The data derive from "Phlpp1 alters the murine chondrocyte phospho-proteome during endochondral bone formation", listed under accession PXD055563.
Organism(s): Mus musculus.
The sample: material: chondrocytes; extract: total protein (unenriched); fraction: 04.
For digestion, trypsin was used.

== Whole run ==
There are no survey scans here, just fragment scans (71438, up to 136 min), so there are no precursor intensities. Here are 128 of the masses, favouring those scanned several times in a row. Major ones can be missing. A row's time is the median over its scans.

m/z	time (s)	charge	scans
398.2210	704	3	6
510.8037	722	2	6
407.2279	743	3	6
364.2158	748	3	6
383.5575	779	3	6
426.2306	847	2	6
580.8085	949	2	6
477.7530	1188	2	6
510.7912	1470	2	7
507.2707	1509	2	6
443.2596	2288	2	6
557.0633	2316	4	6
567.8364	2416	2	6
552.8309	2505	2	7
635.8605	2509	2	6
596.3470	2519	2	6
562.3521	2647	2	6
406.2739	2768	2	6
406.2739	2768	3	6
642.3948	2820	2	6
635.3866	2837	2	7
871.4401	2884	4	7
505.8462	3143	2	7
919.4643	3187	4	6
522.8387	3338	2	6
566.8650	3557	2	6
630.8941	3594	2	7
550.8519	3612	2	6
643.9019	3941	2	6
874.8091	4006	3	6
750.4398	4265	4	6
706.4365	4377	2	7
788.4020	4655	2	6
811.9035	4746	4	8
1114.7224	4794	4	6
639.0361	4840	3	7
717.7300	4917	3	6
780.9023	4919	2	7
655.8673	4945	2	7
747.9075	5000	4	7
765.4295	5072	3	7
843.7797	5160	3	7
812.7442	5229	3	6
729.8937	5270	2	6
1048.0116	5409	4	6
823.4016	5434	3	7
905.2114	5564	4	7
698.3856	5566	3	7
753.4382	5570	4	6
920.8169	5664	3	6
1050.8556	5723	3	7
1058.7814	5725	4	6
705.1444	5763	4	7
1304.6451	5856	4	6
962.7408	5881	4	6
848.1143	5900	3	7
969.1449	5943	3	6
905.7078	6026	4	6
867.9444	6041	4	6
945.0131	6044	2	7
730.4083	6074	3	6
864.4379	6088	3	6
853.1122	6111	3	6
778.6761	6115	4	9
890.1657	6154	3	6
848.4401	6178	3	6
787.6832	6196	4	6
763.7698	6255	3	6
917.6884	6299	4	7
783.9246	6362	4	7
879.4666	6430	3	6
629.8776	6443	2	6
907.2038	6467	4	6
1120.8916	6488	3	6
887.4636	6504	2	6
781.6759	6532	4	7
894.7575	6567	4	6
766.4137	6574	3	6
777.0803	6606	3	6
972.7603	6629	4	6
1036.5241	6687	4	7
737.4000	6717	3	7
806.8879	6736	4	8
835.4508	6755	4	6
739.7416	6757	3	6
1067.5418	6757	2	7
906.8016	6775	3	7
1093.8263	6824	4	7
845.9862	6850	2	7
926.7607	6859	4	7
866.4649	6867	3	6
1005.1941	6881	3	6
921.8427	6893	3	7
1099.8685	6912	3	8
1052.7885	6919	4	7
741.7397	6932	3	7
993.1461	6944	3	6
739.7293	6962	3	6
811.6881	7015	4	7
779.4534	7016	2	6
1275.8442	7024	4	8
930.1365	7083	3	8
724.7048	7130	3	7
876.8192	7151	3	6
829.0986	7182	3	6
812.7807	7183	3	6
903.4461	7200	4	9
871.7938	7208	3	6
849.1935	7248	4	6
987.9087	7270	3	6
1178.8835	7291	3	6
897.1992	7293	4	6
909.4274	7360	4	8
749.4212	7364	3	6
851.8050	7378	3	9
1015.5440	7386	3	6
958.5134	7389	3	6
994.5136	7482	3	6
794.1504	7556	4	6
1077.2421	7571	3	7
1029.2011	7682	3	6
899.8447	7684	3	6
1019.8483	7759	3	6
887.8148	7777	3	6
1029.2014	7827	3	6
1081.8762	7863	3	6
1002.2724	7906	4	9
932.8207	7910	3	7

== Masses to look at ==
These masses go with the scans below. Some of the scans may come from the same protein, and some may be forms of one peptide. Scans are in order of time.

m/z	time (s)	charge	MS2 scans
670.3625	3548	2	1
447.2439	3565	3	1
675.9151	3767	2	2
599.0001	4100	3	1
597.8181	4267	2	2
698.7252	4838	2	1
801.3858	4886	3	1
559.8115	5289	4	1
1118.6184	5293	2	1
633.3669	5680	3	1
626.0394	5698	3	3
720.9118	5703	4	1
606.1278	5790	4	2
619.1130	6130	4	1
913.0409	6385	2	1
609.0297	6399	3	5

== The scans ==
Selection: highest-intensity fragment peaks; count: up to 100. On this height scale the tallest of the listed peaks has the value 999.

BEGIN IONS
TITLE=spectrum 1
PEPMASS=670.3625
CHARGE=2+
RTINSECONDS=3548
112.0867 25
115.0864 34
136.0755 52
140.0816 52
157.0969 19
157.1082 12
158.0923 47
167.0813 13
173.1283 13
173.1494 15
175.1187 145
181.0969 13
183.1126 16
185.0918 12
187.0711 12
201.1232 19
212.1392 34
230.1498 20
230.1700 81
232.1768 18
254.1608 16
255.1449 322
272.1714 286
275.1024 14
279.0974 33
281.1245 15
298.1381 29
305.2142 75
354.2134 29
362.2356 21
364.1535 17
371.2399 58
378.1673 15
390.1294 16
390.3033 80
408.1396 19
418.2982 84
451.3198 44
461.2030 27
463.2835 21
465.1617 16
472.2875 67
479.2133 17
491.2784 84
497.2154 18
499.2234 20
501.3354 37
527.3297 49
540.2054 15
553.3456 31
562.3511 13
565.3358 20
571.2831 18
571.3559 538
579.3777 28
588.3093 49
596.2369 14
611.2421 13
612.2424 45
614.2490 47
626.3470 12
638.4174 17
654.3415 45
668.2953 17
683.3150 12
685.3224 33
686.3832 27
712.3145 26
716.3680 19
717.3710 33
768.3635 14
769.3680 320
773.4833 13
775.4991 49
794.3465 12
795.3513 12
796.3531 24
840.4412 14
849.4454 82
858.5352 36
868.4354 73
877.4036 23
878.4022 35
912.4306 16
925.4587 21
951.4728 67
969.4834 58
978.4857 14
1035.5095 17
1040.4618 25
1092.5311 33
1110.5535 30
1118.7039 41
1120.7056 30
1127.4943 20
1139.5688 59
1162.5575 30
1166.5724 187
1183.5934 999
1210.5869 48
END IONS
Match: (tmtpro)-GEYDVTVPR [0.99]
From: AHNAK nucleoprotein (Ahnak, E9Q616)
Identified fragments:
112.09: imm R-NH3
136.08: imm Y
157.11: y1-H2O
158.09: y1-NH3
173.13: VT-CO internal
175.12: y1
183.11: VT-H2O internal
201.12: VT internal
254.16: y2-H2O
255.14: y2-NH3
272.17: y2
279.10: YD internal
305.21: whole tag
354.21: y3-NH3
362.24: b1
371.24: y3
378.17: YDV internal
390.13: EYD-H2O internal
408.14: EYD internal
463.28: a2
472.29: y4
479.21: YDVT internal
491.28: b2
553.35: y5-H2O
571.36: y5
626.35: a3
654.34: b3
686.38: y6
769.37: b4
840.44: a5
849.45: y7
868.44: b5
951.47: b6-H2O
969.48: b6
978.49: y8

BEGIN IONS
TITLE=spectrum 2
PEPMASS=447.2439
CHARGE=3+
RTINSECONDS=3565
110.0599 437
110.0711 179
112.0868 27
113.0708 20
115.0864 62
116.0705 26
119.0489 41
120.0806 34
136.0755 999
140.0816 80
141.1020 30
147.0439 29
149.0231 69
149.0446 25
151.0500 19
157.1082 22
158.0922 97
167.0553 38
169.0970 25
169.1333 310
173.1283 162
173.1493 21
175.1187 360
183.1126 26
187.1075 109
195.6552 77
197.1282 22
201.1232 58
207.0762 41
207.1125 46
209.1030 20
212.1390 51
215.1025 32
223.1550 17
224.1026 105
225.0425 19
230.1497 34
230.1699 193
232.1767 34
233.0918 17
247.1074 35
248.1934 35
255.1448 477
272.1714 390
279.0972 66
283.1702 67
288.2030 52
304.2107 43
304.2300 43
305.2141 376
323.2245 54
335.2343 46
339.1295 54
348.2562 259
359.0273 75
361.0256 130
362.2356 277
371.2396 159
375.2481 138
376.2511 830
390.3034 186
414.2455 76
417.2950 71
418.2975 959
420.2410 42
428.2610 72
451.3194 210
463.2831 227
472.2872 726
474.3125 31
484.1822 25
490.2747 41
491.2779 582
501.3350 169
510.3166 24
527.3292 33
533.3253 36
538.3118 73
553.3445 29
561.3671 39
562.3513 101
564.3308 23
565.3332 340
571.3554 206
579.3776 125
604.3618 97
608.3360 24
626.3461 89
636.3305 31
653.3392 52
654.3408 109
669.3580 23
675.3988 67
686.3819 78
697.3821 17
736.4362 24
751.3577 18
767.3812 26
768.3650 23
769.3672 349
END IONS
Same neutral mass as scan 1, at another charge and at about the same time. Recurring here: that scan's b3, b4, y1, y2, y3, y4, y5 and y6.
Match: (tmtpro)-GEYDVTVPR [0.99]
From: AHNAK nucleoprotein (Ahnak, E9Q616)
Identified fragments:
112.09: imm R-NH3
136.08: imm Y
157.11: y1-H2O
158.09: y1-NH3
175.12: y1
255.14: y2-NH3
272.17: y2
305.21: whole tag
362.24: b1
371.24: y3
463.28: a2
472.29: y4
491.28: b2
553.34: y5-H2O
571.36: y5
626.35: a3
636.33: b3-H2O
654.34: b3
669.36: y6-NH3
686.38: y6
751.36: b4-H2O
769.37: b4
Probable co-eluting peptide: (tmtpro)-DLAAHLPAAR, 3+, precursor 446.93. Ions: y4 414.25, y5 527.33, b2 533.33, b3 604.36, b4 675.40

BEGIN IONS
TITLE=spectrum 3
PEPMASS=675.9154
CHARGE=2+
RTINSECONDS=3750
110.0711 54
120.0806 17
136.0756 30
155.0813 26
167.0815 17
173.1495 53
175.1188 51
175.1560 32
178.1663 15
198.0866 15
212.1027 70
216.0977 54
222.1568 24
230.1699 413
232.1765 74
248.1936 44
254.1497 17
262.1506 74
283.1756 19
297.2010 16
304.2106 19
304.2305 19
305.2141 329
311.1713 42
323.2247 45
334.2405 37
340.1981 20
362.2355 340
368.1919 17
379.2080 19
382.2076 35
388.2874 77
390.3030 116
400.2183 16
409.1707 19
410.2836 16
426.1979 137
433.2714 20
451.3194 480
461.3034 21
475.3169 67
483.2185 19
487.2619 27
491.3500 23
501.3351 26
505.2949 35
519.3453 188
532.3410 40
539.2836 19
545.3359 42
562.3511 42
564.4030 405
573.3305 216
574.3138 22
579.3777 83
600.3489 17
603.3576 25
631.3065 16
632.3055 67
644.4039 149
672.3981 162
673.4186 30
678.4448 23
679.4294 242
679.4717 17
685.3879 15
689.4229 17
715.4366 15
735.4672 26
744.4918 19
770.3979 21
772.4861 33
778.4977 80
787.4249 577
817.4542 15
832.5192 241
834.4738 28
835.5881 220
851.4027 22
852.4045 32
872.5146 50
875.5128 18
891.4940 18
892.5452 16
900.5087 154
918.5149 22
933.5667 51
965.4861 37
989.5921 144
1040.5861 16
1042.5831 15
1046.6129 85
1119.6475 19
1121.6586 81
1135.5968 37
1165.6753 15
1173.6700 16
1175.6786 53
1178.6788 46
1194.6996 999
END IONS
Match: (tmtpro)-GPNVDIK(tmtpro) [0.99]
From: AHNAK nucleoprotein (Ahnak, E9Q616)
Identified fragments:
305.21: whole tag
311.17: PNV internal
334.24: a1
362.24: b1
426.20: PNVD internal
451.32: y1
539.28: PNVDI internal
545.34: a3
564.40: y2
573.33: b3
644.40: a4
672.40: b4
679.43: y3
770.40: b5-NH3
778.50: y4
787.42: b5
872.51: a6
875.51: y5-NH3
892.55: y5
900.51: b6
989.59: y6

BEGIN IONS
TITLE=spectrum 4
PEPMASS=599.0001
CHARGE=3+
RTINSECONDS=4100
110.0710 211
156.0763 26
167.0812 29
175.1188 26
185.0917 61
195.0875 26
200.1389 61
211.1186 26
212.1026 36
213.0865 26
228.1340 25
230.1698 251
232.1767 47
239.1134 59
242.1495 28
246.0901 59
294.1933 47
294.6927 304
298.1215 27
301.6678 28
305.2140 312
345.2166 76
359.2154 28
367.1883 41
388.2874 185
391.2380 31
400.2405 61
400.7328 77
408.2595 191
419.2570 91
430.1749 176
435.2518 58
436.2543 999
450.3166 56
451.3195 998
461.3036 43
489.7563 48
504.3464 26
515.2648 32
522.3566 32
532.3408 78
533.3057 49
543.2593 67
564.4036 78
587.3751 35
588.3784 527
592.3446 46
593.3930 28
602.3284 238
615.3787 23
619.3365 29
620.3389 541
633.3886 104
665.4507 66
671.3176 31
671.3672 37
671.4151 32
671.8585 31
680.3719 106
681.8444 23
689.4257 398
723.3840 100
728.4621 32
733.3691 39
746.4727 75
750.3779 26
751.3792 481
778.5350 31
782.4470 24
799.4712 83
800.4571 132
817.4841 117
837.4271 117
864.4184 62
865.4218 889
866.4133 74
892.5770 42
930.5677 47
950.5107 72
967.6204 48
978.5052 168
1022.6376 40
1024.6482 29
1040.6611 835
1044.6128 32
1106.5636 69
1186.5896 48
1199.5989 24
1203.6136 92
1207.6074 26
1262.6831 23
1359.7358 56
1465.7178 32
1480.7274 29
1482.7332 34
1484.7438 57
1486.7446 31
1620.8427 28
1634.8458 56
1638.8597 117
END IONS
Match: (tmtpro)-MPSMNIQTHK(tmtpro) [0.99]
From: AHNAK nucleoprotein (Ahnak, E9Q616)
Identified fragments:
110.07: imm H
167.08: PS-H2O internal
185.09: PS internal
200.14: NI-CO internal
211.12: TH-CO internal
228.13: NI internal
239.11: TH internal
242.15: IQ internal
246.09: MN internal
294.69: y2++
305.21: whole tag
345.22: y3++
400.24: y4-H2O++
400.73: y4-NH3++
408.26: a1
430.17: PSMN internal
436.25: b1
451.32: y1
533.31: b2
543.26: PSMNI internal
588.38: y2
592.34: a3
602.33: b3-H2O
620.34: b3
671.32: PSMNIQ internal
671.37: y9-H2O++
671.42: y3-H2O
671.86: y9-NH3++
680.37: y9++
689.43: y3
723.38: a4
733.37: b4-H2O
751.38: b4
799.47: y4-H2O
800.46: y4-NH3
817.48: y4
837.43: a5
865.42: b5
930.57: y5
950.51: a6
978.51: b6
1044.61: y6
1106.56: b7
1207.61: b8
1262.68: y8
1359.74: y9

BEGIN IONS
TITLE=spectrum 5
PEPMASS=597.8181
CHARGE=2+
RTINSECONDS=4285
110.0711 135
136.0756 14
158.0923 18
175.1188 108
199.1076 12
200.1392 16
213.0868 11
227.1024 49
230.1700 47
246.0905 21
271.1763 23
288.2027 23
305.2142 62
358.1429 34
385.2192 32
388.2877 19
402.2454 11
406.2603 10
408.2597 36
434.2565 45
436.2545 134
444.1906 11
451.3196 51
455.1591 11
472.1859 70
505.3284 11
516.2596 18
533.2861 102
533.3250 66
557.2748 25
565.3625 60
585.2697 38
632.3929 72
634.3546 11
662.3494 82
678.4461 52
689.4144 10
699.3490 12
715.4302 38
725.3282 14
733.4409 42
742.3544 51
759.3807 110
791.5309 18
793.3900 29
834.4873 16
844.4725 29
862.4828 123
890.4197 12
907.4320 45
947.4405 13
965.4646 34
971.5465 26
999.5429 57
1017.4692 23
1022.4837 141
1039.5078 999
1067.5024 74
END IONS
Match: (tmtpro)-MPEMNIR [0.99]
From: AHNAK nucleoprotein (Ahnak, E9Q616)
Identified fragments:
158.09: y1-NH3
175.12: y1
271.18: y2-NH3
288.20: y2
305.21: whole tag
358.14: PEM internal
385.22: y3-NH3
402.25: y3
408.26: a1
436.25: b1
472.19: PEMN internal
516.26: y4-NH3
533.29: y4
585.27: PEMNI internal
634.35: a3
662.35: b3
742.35: y6-NH3
759.38: y6
793.39: b4
907.43: b5
Probable co-eluting peptide: (tmtpro)-EVVTEHLINK(tmtpro), 3+, precursor 597.36. Ions: y1 451.32, b2 533.33, y2 565.36, b3 632.39, y3 678.45, b4 733.44, y4 791.53, b5 862.48, b6 999.54

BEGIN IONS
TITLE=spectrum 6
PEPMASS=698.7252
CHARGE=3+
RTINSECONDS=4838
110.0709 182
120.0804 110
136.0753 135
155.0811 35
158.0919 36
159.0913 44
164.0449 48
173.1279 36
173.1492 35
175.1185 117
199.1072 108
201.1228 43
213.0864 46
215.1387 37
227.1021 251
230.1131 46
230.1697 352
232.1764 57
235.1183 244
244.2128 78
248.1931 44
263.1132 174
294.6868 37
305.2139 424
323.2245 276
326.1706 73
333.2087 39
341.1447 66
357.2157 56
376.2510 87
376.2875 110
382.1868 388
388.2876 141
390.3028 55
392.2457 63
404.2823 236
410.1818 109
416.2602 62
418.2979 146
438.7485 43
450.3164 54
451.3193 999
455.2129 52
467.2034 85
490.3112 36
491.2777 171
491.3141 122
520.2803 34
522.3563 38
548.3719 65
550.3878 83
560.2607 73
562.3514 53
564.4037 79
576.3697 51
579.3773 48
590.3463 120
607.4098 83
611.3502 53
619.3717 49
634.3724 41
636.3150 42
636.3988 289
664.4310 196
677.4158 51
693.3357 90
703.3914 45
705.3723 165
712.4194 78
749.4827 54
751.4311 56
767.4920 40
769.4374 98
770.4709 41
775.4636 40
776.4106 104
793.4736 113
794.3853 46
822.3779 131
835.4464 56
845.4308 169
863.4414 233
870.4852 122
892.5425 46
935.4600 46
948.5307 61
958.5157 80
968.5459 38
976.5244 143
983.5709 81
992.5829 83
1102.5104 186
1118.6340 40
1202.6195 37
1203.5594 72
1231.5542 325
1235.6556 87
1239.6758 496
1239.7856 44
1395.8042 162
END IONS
Match: (tmtpro)-ADVDASLPEVEGGVK(tmtpro) [0.99]
From: AHNAK nucleoprotein (Ahnak, E9Q616)
Identified fragments:
305.21: whole tag
326.17: PEV internal
376.25: b1
451.32: y1
455.21: PEVE internal
491.28: b2
550.39: y2
562.35: a3
590.35: b3
607.41: y3
664.43: y4
705.37: b4
775.46: y5-H2O
776.41: b5
793.47: y5
835.45: a6
845.43: b6-H2O
863.44: b6
892.54: y6
948.53: a7
958.52: b7-H2O
976.52: b7
1118.63: y8
1202.62: b9

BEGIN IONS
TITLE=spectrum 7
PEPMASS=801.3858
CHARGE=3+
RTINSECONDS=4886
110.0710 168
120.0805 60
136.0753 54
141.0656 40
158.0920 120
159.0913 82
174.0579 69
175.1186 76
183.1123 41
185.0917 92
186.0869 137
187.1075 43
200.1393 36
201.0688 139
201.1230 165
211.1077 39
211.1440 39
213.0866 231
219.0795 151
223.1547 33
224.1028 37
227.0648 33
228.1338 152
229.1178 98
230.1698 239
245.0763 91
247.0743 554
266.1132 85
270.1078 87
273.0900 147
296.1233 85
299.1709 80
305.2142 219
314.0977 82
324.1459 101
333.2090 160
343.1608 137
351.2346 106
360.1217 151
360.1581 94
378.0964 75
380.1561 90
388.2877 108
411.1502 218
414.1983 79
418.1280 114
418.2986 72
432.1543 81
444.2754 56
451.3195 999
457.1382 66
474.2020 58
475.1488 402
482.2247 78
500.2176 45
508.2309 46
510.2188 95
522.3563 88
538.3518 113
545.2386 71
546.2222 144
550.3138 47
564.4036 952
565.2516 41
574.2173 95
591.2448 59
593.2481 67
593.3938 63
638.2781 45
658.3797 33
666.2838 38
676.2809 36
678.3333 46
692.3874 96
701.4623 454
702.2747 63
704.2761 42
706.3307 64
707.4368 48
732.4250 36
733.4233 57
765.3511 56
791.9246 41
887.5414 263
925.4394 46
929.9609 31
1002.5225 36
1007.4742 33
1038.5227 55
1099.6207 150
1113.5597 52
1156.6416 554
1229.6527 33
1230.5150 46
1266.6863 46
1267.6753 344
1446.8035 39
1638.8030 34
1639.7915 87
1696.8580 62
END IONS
Match: MDINAPDM(ox)DVQGPDWHLK(tmtpro) [0.70]; else MDINAP(ox)DMDVQGPDWHLK(tmtpro) [0.25]
From: AHNAK nucleoprotein (Ahnak, E9Q616)
Identified fragments (first sequence):
110.07: imm H
158.09: NA-CO internal
159.09: imm W
185.09: PD-CO internal
186.09: NA internal
200.14: IN-CO internal
201.12: DI-CO internal
213.09: PD internal
219.08: a2
228.13: IN internal
229.12: DI internal
247.07: b2
270.11: GPD internal
299.17: INA internal
305.21: whole tag
324.15: WH internal
343.16: DIN internal
351.23: y3++
360.12: PDM(ox) internal
360.16: b3
378.10: DM(ox)D internal
414.20: DINA internal
444.28: y4++
451.32: y1
474.20: b4
475.15: PDM(ox)D internal
545.24: b5
550.31: y6++
564.40: y2
574.22: PDM(ox)DV internal
692.39: y9++
701.46: y3
702.27: PDM(ox)DVQ internal
887.54: y4
1099.62: y6
1156.64: y7
1266.69: y8-H2O
1267.68: y8-NH3
1696.86: y12-CH4SO

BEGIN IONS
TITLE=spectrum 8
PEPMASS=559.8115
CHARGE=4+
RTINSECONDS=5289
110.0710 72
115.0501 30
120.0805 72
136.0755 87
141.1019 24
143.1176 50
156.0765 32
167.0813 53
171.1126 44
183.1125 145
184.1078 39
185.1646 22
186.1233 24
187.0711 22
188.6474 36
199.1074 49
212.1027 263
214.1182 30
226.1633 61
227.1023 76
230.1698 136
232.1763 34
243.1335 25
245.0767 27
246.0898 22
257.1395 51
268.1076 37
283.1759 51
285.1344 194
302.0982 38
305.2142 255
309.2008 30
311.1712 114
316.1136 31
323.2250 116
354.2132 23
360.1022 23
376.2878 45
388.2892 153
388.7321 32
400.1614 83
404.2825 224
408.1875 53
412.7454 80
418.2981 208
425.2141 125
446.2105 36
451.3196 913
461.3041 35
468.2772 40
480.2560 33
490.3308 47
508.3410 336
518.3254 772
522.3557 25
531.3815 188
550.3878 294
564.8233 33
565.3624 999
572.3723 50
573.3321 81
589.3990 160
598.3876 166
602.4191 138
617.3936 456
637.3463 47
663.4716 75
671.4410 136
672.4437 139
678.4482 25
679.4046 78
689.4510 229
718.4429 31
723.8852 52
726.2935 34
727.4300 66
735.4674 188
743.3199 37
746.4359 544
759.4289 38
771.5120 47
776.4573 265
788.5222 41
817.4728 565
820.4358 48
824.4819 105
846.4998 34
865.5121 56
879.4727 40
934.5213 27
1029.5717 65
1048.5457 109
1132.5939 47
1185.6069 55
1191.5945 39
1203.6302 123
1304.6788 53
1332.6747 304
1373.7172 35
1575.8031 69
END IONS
Match: (tmtpro)-VNVEAPNVNMEGLGGK(tmtpro) [0.99]
From: AHNAK nucleoprotein (Ahnak, E9Q616)
Identified fragments:
115.05: GG internal
143.12: GL-CO internal
171.11: GL internal
184.11: PN-CO internal
186.12: NV-CO internal
187.07: EG internal
212.10: PN internal
214.12: NV internal
226.16: y1++
246.09: NM internal
305.21: whole tag
311.17: PNV internal
376.29: a1
404.28: b1
425.21: PNVN internal
451.32: y1
490.33: a2
508.34: y2
518.33: b2
565.36: y3
589.40: a3
617.39: b3
678.45: y4
718.44: y5-NH3
735.47: y5
746.44: b4
817.47: b5
846.50: y6-H2O

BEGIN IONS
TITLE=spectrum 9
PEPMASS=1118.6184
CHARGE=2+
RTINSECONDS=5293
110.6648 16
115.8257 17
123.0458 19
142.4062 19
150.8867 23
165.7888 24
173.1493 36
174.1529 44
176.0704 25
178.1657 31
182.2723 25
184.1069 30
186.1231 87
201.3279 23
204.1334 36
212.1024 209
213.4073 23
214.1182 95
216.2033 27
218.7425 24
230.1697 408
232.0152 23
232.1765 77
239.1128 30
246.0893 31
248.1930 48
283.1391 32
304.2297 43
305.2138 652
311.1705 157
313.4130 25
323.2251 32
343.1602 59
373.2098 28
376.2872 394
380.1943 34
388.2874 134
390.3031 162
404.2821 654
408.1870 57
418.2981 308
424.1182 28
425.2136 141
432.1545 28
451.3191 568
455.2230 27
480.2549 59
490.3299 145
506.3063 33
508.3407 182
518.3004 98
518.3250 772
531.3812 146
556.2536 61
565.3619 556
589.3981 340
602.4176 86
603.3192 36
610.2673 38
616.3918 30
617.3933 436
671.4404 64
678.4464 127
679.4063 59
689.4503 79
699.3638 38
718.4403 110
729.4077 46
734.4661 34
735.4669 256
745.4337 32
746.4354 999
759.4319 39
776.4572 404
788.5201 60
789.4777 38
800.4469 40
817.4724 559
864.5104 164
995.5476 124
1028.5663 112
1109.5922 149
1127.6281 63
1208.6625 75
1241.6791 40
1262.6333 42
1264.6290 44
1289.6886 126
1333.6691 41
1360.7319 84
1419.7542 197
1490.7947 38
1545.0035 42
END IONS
Same neutral mass as scan 8, in a different charge state and at about the same time. Recurring here: that scan's b3, b4, b5, y1, y2, y3, y4 and y5.
Match: (tmtpro)-VNVEAPNVNMEGLGGK(tmtpro) [0.99]
From: AHNAK nucleoprotein (Ahnak, E9Q616)
Identified fragments:
184.11: PN-CO internal
186.12: NV-CO internal
212.10: PN internal
214.12: NV internal
246.09: NM internal
283.14: APN internal
305.21: whole tag
311.17: PNV internal
343.16: NVE internal
376.29: a1
404.28: b1
425.21: PNVN internal
432.15: NMEG internal
451.32: y1
490.33: a2
508.34: y2
518.33: b2
556.25: PNVNM internal
565.36: y3
589.40: a3
617.39: b3
678.45: y4
718.44: y5-NH3
729.41: b4-NH3
735.47: y5
746.44: b4
789.48: a5
800.45: b5-NH3
817.47: b5
864.51: y6
995.55: y7
1028.57: b7
1109.59: y8
1127.63: b8
1208.66: y9
1241.68: b9
1419.75: y11
1490.79: y12

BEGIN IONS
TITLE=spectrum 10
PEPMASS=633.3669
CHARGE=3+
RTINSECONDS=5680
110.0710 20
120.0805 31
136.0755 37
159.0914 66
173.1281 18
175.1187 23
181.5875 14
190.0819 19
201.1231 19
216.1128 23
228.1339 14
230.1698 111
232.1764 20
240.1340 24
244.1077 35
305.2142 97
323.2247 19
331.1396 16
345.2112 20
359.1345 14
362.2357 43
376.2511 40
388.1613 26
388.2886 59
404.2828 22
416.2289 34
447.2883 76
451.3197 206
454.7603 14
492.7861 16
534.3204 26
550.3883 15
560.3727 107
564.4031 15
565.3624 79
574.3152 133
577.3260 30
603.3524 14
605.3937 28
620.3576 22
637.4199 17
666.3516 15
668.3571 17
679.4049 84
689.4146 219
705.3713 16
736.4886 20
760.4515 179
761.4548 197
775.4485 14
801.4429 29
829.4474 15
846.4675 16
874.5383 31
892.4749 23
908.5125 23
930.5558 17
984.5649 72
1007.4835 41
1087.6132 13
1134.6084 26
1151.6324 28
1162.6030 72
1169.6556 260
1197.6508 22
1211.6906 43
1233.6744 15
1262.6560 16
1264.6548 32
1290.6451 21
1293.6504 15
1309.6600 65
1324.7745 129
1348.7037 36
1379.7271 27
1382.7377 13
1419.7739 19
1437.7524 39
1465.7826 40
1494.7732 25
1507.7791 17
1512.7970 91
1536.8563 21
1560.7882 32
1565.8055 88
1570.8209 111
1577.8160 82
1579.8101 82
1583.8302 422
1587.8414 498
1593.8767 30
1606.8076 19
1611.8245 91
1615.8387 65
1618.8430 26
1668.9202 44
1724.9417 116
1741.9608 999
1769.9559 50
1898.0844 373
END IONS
Match: (tmtpro)-GPDINLPEVSVK(tmtpro) with a sodium ion in place of a proton (+21.982 Da); the site is not settled [0.40]
From: AHNAK nucleoprotein (Ahnak, E9Q616), if the peptide is right
Identified fragments:
305.21: whole tag
362.24: b1
451.32: y1
492.79: y6++
550.39: y2
574.32: b3
637.42: y3
736.49: y4
801.44: b5
984.56: y6
1134.61: a8
1162.60: b8
1211.69: y8
1324.77: y9
1348.70: b10
1536.86: y11
1898.08: parent

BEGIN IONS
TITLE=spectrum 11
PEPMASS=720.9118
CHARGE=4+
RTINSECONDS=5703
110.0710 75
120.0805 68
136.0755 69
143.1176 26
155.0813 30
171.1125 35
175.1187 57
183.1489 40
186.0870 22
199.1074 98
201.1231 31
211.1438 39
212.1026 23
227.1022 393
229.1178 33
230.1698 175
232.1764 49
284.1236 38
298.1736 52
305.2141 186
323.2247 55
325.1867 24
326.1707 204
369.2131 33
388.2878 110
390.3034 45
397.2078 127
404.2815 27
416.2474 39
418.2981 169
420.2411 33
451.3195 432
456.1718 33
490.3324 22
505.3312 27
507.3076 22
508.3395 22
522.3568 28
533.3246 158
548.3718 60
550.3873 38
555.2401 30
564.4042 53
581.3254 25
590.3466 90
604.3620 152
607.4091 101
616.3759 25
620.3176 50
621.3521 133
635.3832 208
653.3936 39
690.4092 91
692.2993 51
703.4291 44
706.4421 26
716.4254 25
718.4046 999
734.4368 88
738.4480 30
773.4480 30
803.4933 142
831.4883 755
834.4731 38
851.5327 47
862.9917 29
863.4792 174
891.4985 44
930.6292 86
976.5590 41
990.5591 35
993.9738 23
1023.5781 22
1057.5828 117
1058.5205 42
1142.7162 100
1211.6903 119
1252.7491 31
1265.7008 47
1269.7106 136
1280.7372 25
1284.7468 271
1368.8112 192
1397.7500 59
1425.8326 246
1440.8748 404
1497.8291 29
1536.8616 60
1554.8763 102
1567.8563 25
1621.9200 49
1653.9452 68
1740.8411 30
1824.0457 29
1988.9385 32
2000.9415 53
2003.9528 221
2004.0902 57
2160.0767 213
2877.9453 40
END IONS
Match: (tmtpro)-LDANIPEVAVEGPEGK(tmtpro)W(ox)K(tmtpro) [0.90]
From: AHNAK nucleoprotein (Ahnak, E9Q616)
Identified fragments:
284.12: EGP internal
305.21: whole tag
325.19: NIP internal
326.17: PEV internal
390.30: a1
397.21: PEVA internal
418.30: b1
451.32: y1
505.33: a2
533.32: b2
604.36: b3
635.38: y2-H2O
653.39: y2
690.41: a4
716.43: PEGK(tmtpro) internal
718.40: b4
803.49: a5
831.49: b5
862.99: y10++
1057.58: b7
1142.72: y4
1368.81: y6
1425.83: y7
1536.86: y8-H2O
1554.88: y8
1653.95: y9
1824.05: y11

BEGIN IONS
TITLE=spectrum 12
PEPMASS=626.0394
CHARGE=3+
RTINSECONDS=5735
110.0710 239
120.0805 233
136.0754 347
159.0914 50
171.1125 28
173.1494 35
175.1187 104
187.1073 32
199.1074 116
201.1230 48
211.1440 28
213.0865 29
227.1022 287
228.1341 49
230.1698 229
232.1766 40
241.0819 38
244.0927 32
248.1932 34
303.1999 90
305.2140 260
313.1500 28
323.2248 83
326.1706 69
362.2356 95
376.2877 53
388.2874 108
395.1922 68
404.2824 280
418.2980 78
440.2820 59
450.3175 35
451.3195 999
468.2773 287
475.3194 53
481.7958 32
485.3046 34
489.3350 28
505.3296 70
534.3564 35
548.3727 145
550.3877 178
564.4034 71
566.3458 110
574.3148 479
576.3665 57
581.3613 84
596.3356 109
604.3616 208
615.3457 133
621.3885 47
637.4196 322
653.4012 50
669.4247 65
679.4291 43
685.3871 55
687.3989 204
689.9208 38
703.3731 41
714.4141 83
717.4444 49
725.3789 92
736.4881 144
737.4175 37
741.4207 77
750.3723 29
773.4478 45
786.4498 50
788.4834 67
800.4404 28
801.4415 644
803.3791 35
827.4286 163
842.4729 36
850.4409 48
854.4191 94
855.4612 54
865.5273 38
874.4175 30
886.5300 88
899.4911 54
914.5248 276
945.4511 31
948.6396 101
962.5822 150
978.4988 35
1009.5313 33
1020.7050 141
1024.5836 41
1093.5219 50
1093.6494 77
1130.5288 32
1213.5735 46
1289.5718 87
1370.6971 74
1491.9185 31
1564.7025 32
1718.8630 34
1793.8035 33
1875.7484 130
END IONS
Match: (tmtpro)-GPDINLPEVSVK(tmtpro) [0.99]
From: AHNAK nucleoprotein (Ahnak, E9Q616)
Identified fragments:
305.21: whole tag
326.17: PDI internal
362.24: b1
451.32: y1
481.80: y6++
550.39: y2
574.31: b3
637.42: y3
687.40: b4
736.49: y4
773.45: a5
801.44: b5
865.53: y5
886.53: a6
914.52: b6
962.58: y6

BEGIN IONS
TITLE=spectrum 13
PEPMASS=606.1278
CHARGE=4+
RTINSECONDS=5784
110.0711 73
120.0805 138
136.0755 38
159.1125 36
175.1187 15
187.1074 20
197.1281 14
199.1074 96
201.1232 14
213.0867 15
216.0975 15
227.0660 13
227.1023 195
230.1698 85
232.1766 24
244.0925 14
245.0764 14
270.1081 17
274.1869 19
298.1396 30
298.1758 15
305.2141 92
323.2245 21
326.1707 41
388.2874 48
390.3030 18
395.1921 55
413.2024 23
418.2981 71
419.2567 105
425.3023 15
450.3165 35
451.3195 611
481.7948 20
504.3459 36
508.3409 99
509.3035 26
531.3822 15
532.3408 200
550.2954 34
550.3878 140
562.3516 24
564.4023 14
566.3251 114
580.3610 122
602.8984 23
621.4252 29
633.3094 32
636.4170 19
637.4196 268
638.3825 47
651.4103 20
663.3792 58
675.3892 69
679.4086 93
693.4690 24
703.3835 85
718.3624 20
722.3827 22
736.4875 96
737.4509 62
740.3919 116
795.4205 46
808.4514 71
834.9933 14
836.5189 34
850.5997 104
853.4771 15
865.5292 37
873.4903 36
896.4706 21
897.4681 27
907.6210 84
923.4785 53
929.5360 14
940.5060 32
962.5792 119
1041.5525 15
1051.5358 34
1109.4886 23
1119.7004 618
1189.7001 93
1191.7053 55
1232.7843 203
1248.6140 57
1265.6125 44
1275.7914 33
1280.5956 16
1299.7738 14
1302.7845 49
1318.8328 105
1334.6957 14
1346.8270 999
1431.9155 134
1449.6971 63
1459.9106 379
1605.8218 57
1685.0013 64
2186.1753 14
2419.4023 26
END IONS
Compared with scan 12, this peptide measures about 545.39 Da heavier. The peaks in common include that scan's y1, y2, y3, y4, y5, y6 and y6++. Moved by the same mass: scan 12's b1 to 907.62 (b3 here), b3 to 1119.70 (b5 here), b4 to 1232.78 (b6 here), b5 to 1346.83 (b7 here), b6 to 1459.91 (b8 here).
Match: (tmtpro)-LK(tmtpro)GPDINLPEVSVK(tmtpro) [0.99]
From: AHNAK nucleoprotein (Ahnak, E9Q616)
Identified fragments:
159.11: VS-CO internal
187.11: VS internal
199.11: PE-CO internal
213.09: PD internal
227.10: PE internal
270.11: GPD internal
305.21: whole tag
326.17: PDI internal
390.30: a1
413.20: PEVS internal
418.30: b1
451.32: y1
481.79: y6++
550.39: y2
637.42: y3
736.49: y4
834.99: b10-NH3++
850.60: b2
865.53: y5
907.62: b3
962.58: y6
1119.70: b5
1189.70: y8
1232.78: b6
1302.78: y9
1318.83: a7
1346.83: b7
1431.92: a8
1459.91: b8

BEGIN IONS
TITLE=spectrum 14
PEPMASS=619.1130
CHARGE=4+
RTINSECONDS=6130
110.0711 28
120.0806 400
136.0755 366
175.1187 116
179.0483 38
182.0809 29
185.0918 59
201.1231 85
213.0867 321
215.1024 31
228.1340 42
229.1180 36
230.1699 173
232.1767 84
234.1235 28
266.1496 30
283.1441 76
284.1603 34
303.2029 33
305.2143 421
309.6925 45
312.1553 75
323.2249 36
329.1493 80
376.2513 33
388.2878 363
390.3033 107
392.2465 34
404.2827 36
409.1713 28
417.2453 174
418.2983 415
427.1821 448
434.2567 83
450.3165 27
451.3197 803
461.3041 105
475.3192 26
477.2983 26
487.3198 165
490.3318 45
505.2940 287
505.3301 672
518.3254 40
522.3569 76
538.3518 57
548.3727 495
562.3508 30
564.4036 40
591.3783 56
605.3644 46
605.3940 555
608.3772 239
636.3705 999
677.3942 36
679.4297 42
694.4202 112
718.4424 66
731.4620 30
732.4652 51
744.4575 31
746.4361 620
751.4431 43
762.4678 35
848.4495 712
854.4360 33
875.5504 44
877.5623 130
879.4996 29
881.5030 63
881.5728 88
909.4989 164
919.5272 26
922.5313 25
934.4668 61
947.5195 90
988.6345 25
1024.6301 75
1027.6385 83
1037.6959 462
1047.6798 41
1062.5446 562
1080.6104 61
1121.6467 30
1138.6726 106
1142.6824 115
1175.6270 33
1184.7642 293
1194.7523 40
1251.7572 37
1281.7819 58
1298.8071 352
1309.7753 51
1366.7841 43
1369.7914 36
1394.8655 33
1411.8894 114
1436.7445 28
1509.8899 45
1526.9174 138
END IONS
Match: (tmtpro)-ISMPDVDLNFK(tmtpro)GPK(tmtpro) [0.99]
From: AHNAK nucleoprotein (Ahnak, E9Q616)
Identified fragments:
120.08: imm F
185.09: PD-CO internal
201.12: DL-CO internal
213.09: PD internal
215.10: DV internal
228.13: LN internal
229.12: DL internal
303.20: y3++
305.21: whole tag
312.16: PDV internal
390.30: a1
418.30: b1
427.18: PDVD internal
451.32: y1
487.32: b2-H2O
490.33: K(tmtpro)G internal
505.33: b2
548.37: y2
605.39: y3
608.38: a3
636.37: b3
694.42: NFK(tmtpro) internal
751.44: NFK(tmtpro)G internal
848.45: b5
919.53: a6
947.52: b6
1037.70: y4
1062.54: b7
1175.63: b8
1184.76: y5
1281.78: y6-NH3
1298.81: y6
1394.87: y7-NH3
1411.89: y7
1436.74: b10
1509.89: y8-NH3
1526.92: y8

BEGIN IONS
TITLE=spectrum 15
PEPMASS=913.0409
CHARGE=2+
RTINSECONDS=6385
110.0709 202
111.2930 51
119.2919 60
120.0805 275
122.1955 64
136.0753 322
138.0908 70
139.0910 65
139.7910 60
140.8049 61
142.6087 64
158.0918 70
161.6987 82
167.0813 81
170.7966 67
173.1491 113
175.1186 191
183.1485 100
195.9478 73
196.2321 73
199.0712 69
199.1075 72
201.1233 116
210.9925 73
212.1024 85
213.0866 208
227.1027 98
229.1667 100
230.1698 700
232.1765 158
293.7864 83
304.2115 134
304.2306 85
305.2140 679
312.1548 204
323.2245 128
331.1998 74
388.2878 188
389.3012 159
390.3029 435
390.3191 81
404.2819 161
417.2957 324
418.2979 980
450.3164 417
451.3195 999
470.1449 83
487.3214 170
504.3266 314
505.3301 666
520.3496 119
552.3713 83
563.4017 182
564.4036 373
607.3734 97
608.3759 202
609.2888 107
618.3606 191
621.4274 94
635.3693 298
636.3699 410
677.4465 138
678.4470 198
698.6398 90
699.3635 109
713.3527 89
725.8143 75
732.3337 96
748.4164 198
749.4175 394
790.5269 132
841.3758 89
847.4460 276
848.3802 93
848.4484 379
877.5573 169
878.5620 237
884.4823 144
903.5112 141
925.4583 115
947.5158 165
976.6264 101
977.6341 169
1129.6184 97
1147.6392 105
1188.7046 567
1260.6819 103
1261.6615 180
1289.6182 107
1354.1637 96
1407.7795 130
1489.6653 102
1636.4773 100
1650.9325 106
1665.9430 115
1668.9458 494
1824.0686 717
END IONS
Match: (tmtpro)-ISMPDVSLNLK(tmtpro) [0.99]
From: AHNAK nucleoprotein (Ahnak, E9Q616)
Identified fragments:
305.21: whole tag
312.15: PDV internal
390.30: a1
418.30: b1
451.32: y1
487.32: b2-H2O
505.33: b2
564.40: y2
608.38: a3
618.36: b3-H2O
636.37: b3
678.45: y3
848.45: b5
878.56: y5
947.52: b6
977.63: y6
1129.62: b8-H2O
1147.64: b8
1407.78: y10

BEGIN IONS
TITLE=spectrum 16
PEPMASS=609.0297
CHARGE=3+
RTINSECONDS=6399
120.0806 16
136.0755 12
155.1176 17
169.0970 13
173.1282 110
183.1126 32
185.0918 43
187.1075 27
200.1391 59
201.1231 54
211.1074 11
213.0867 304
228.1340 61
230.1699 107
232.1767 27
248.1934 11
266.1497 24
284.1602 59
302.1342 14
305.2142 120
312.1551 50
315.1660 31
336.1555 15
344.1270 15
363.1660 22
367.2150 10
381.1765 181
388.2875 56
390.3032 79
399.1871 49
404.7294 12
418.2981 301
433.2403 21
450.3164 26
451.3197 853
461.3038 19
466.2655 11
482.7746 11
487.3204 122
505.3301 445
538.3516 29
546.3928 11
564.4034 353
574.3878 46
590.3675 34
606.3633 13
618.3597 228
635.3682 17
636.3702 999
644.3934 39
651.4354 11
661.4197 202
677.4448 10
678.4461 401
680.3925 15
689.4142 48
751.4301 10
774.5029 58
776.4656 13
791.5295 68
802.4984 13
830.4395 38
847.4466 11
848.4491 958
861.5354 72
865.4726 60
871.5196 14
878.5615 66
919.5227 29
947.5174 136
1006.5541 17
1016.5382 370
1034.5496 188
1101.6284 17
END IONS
Same neutral mass as scan 15, at another charge and at about the same time. Shared peaks include scan 15's b2, b3, b5, b6, y1, y2, y3 and y5.
Match: (tmtpro)-ISMPDVSLNLK(tmtpro) [0.99]
From: AHNAK nucleoprotein (Ahnak, E9Q616)
Identified fragments:
169.10: VS-H2O internal
173.13: SL-CO internal
183.11: SL-H2O internal
185.09: PD-CO internal
187.11: VS internal
200.14: LN-CO internal
201.12: SL internal
213.09: PD internal
228.13: LN internal
302.13: DVS internal
305.21: whole tag
312.16: PDV internal
315.17: SLN internal
344.13: MPD internal
390.30: a1
399.19: PDVS internal
418.30: b1
451.32: y1
487.32: b2-H2O
505.33: b2
546.39: y2-H2O
564.40: y2
618.36: b3-H2O
636.37: b3
661.42: y3-NH3
678.45: y3
774.50: y4-NH3
791.53: y4
830.44: b5-H2O
848.45: b5
861.54: y5-NH3
878.56: y5
919.52: a6
947.52: b6
1006.55: a7
1016.54: b7-H2O
1034.55: b7

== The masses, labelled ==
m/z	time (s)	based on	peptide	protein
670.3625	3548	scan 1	(tmtpro)-GEYDVTVPR	Ahnak
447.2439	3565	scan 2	(tmtpro)-GEYDVTVPR	Ahnak
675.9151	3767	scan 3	(tmtpro)-GPNVDIK(tmtpro)	Ahnak
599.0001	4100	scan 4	(tmtpro)-MPSMNIQTHK(tmtpro)	Ahnak
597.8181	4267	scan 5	(tmtpro)-MPEMNIR	Ahnak
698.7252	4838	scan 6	(tmtpro)-ADVDASLPEVEGGVK(tmtpro)	Ahnak
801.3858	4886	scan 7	MDINAPDM(ox)DVQGPDWHLK(tmtpro) (site uncertain)	Ahnak
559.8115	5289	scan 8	(tmtpro)-VNVEAPNVNMEGLGGK(tmtpro)	Ahnak
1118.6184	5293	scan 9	(tmtpro)-VNVEAPNVNMEGLGGK(tmtpro)	Ahnak
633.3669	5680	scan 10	(tmtpro)-GPDINLPEVSVK(tmtpro) and a sodium ion in place of a proton (+21.982 Da), position not fixed by the fragments (only a guess)	Ahnak, if the peptide is right
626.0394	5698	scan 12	(tmtpro)-GPDINLPEVSVK(tmtpro)	Ahnak
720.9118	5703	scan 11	(tmtpro)-LDANIPEVAVEGPEGK(tmtpro)W(ox)K(tmtpro)	Ahnak
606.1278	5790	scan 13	(tmtpro)-LK(tmtpro)GPDINLPEVSVK(tmtpro)	Ahnak
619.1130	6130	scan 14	(tmtpro)-ISMPDVDLNFK(tmtpro)GPK(tmtpro)	Ahnak
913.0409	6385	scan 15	(tmtpro)-ISMPDVSLNLK(tmtpro)	Ahnak
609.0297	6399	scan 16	(tmtpro)-ISMPDVSLNLK(tmtpro)	Ahnak

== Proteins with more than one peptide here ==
- Scans 1, 2, 3, 4, 5, 6, 7, 8, 9, 11, 12, 13, 14, 15 and 16: 12 peptides of AHNAK nucleoprotein (Ahnak, E9Q616). These scans cover residues 665-694, 807-813, 833-841, 1104-1110, 1359-1376, 1462-1476, 1572-1582, 1688-1697, 1893-1906 and 2337-2354 of its 5656 residues. Scan 10 may belong here too.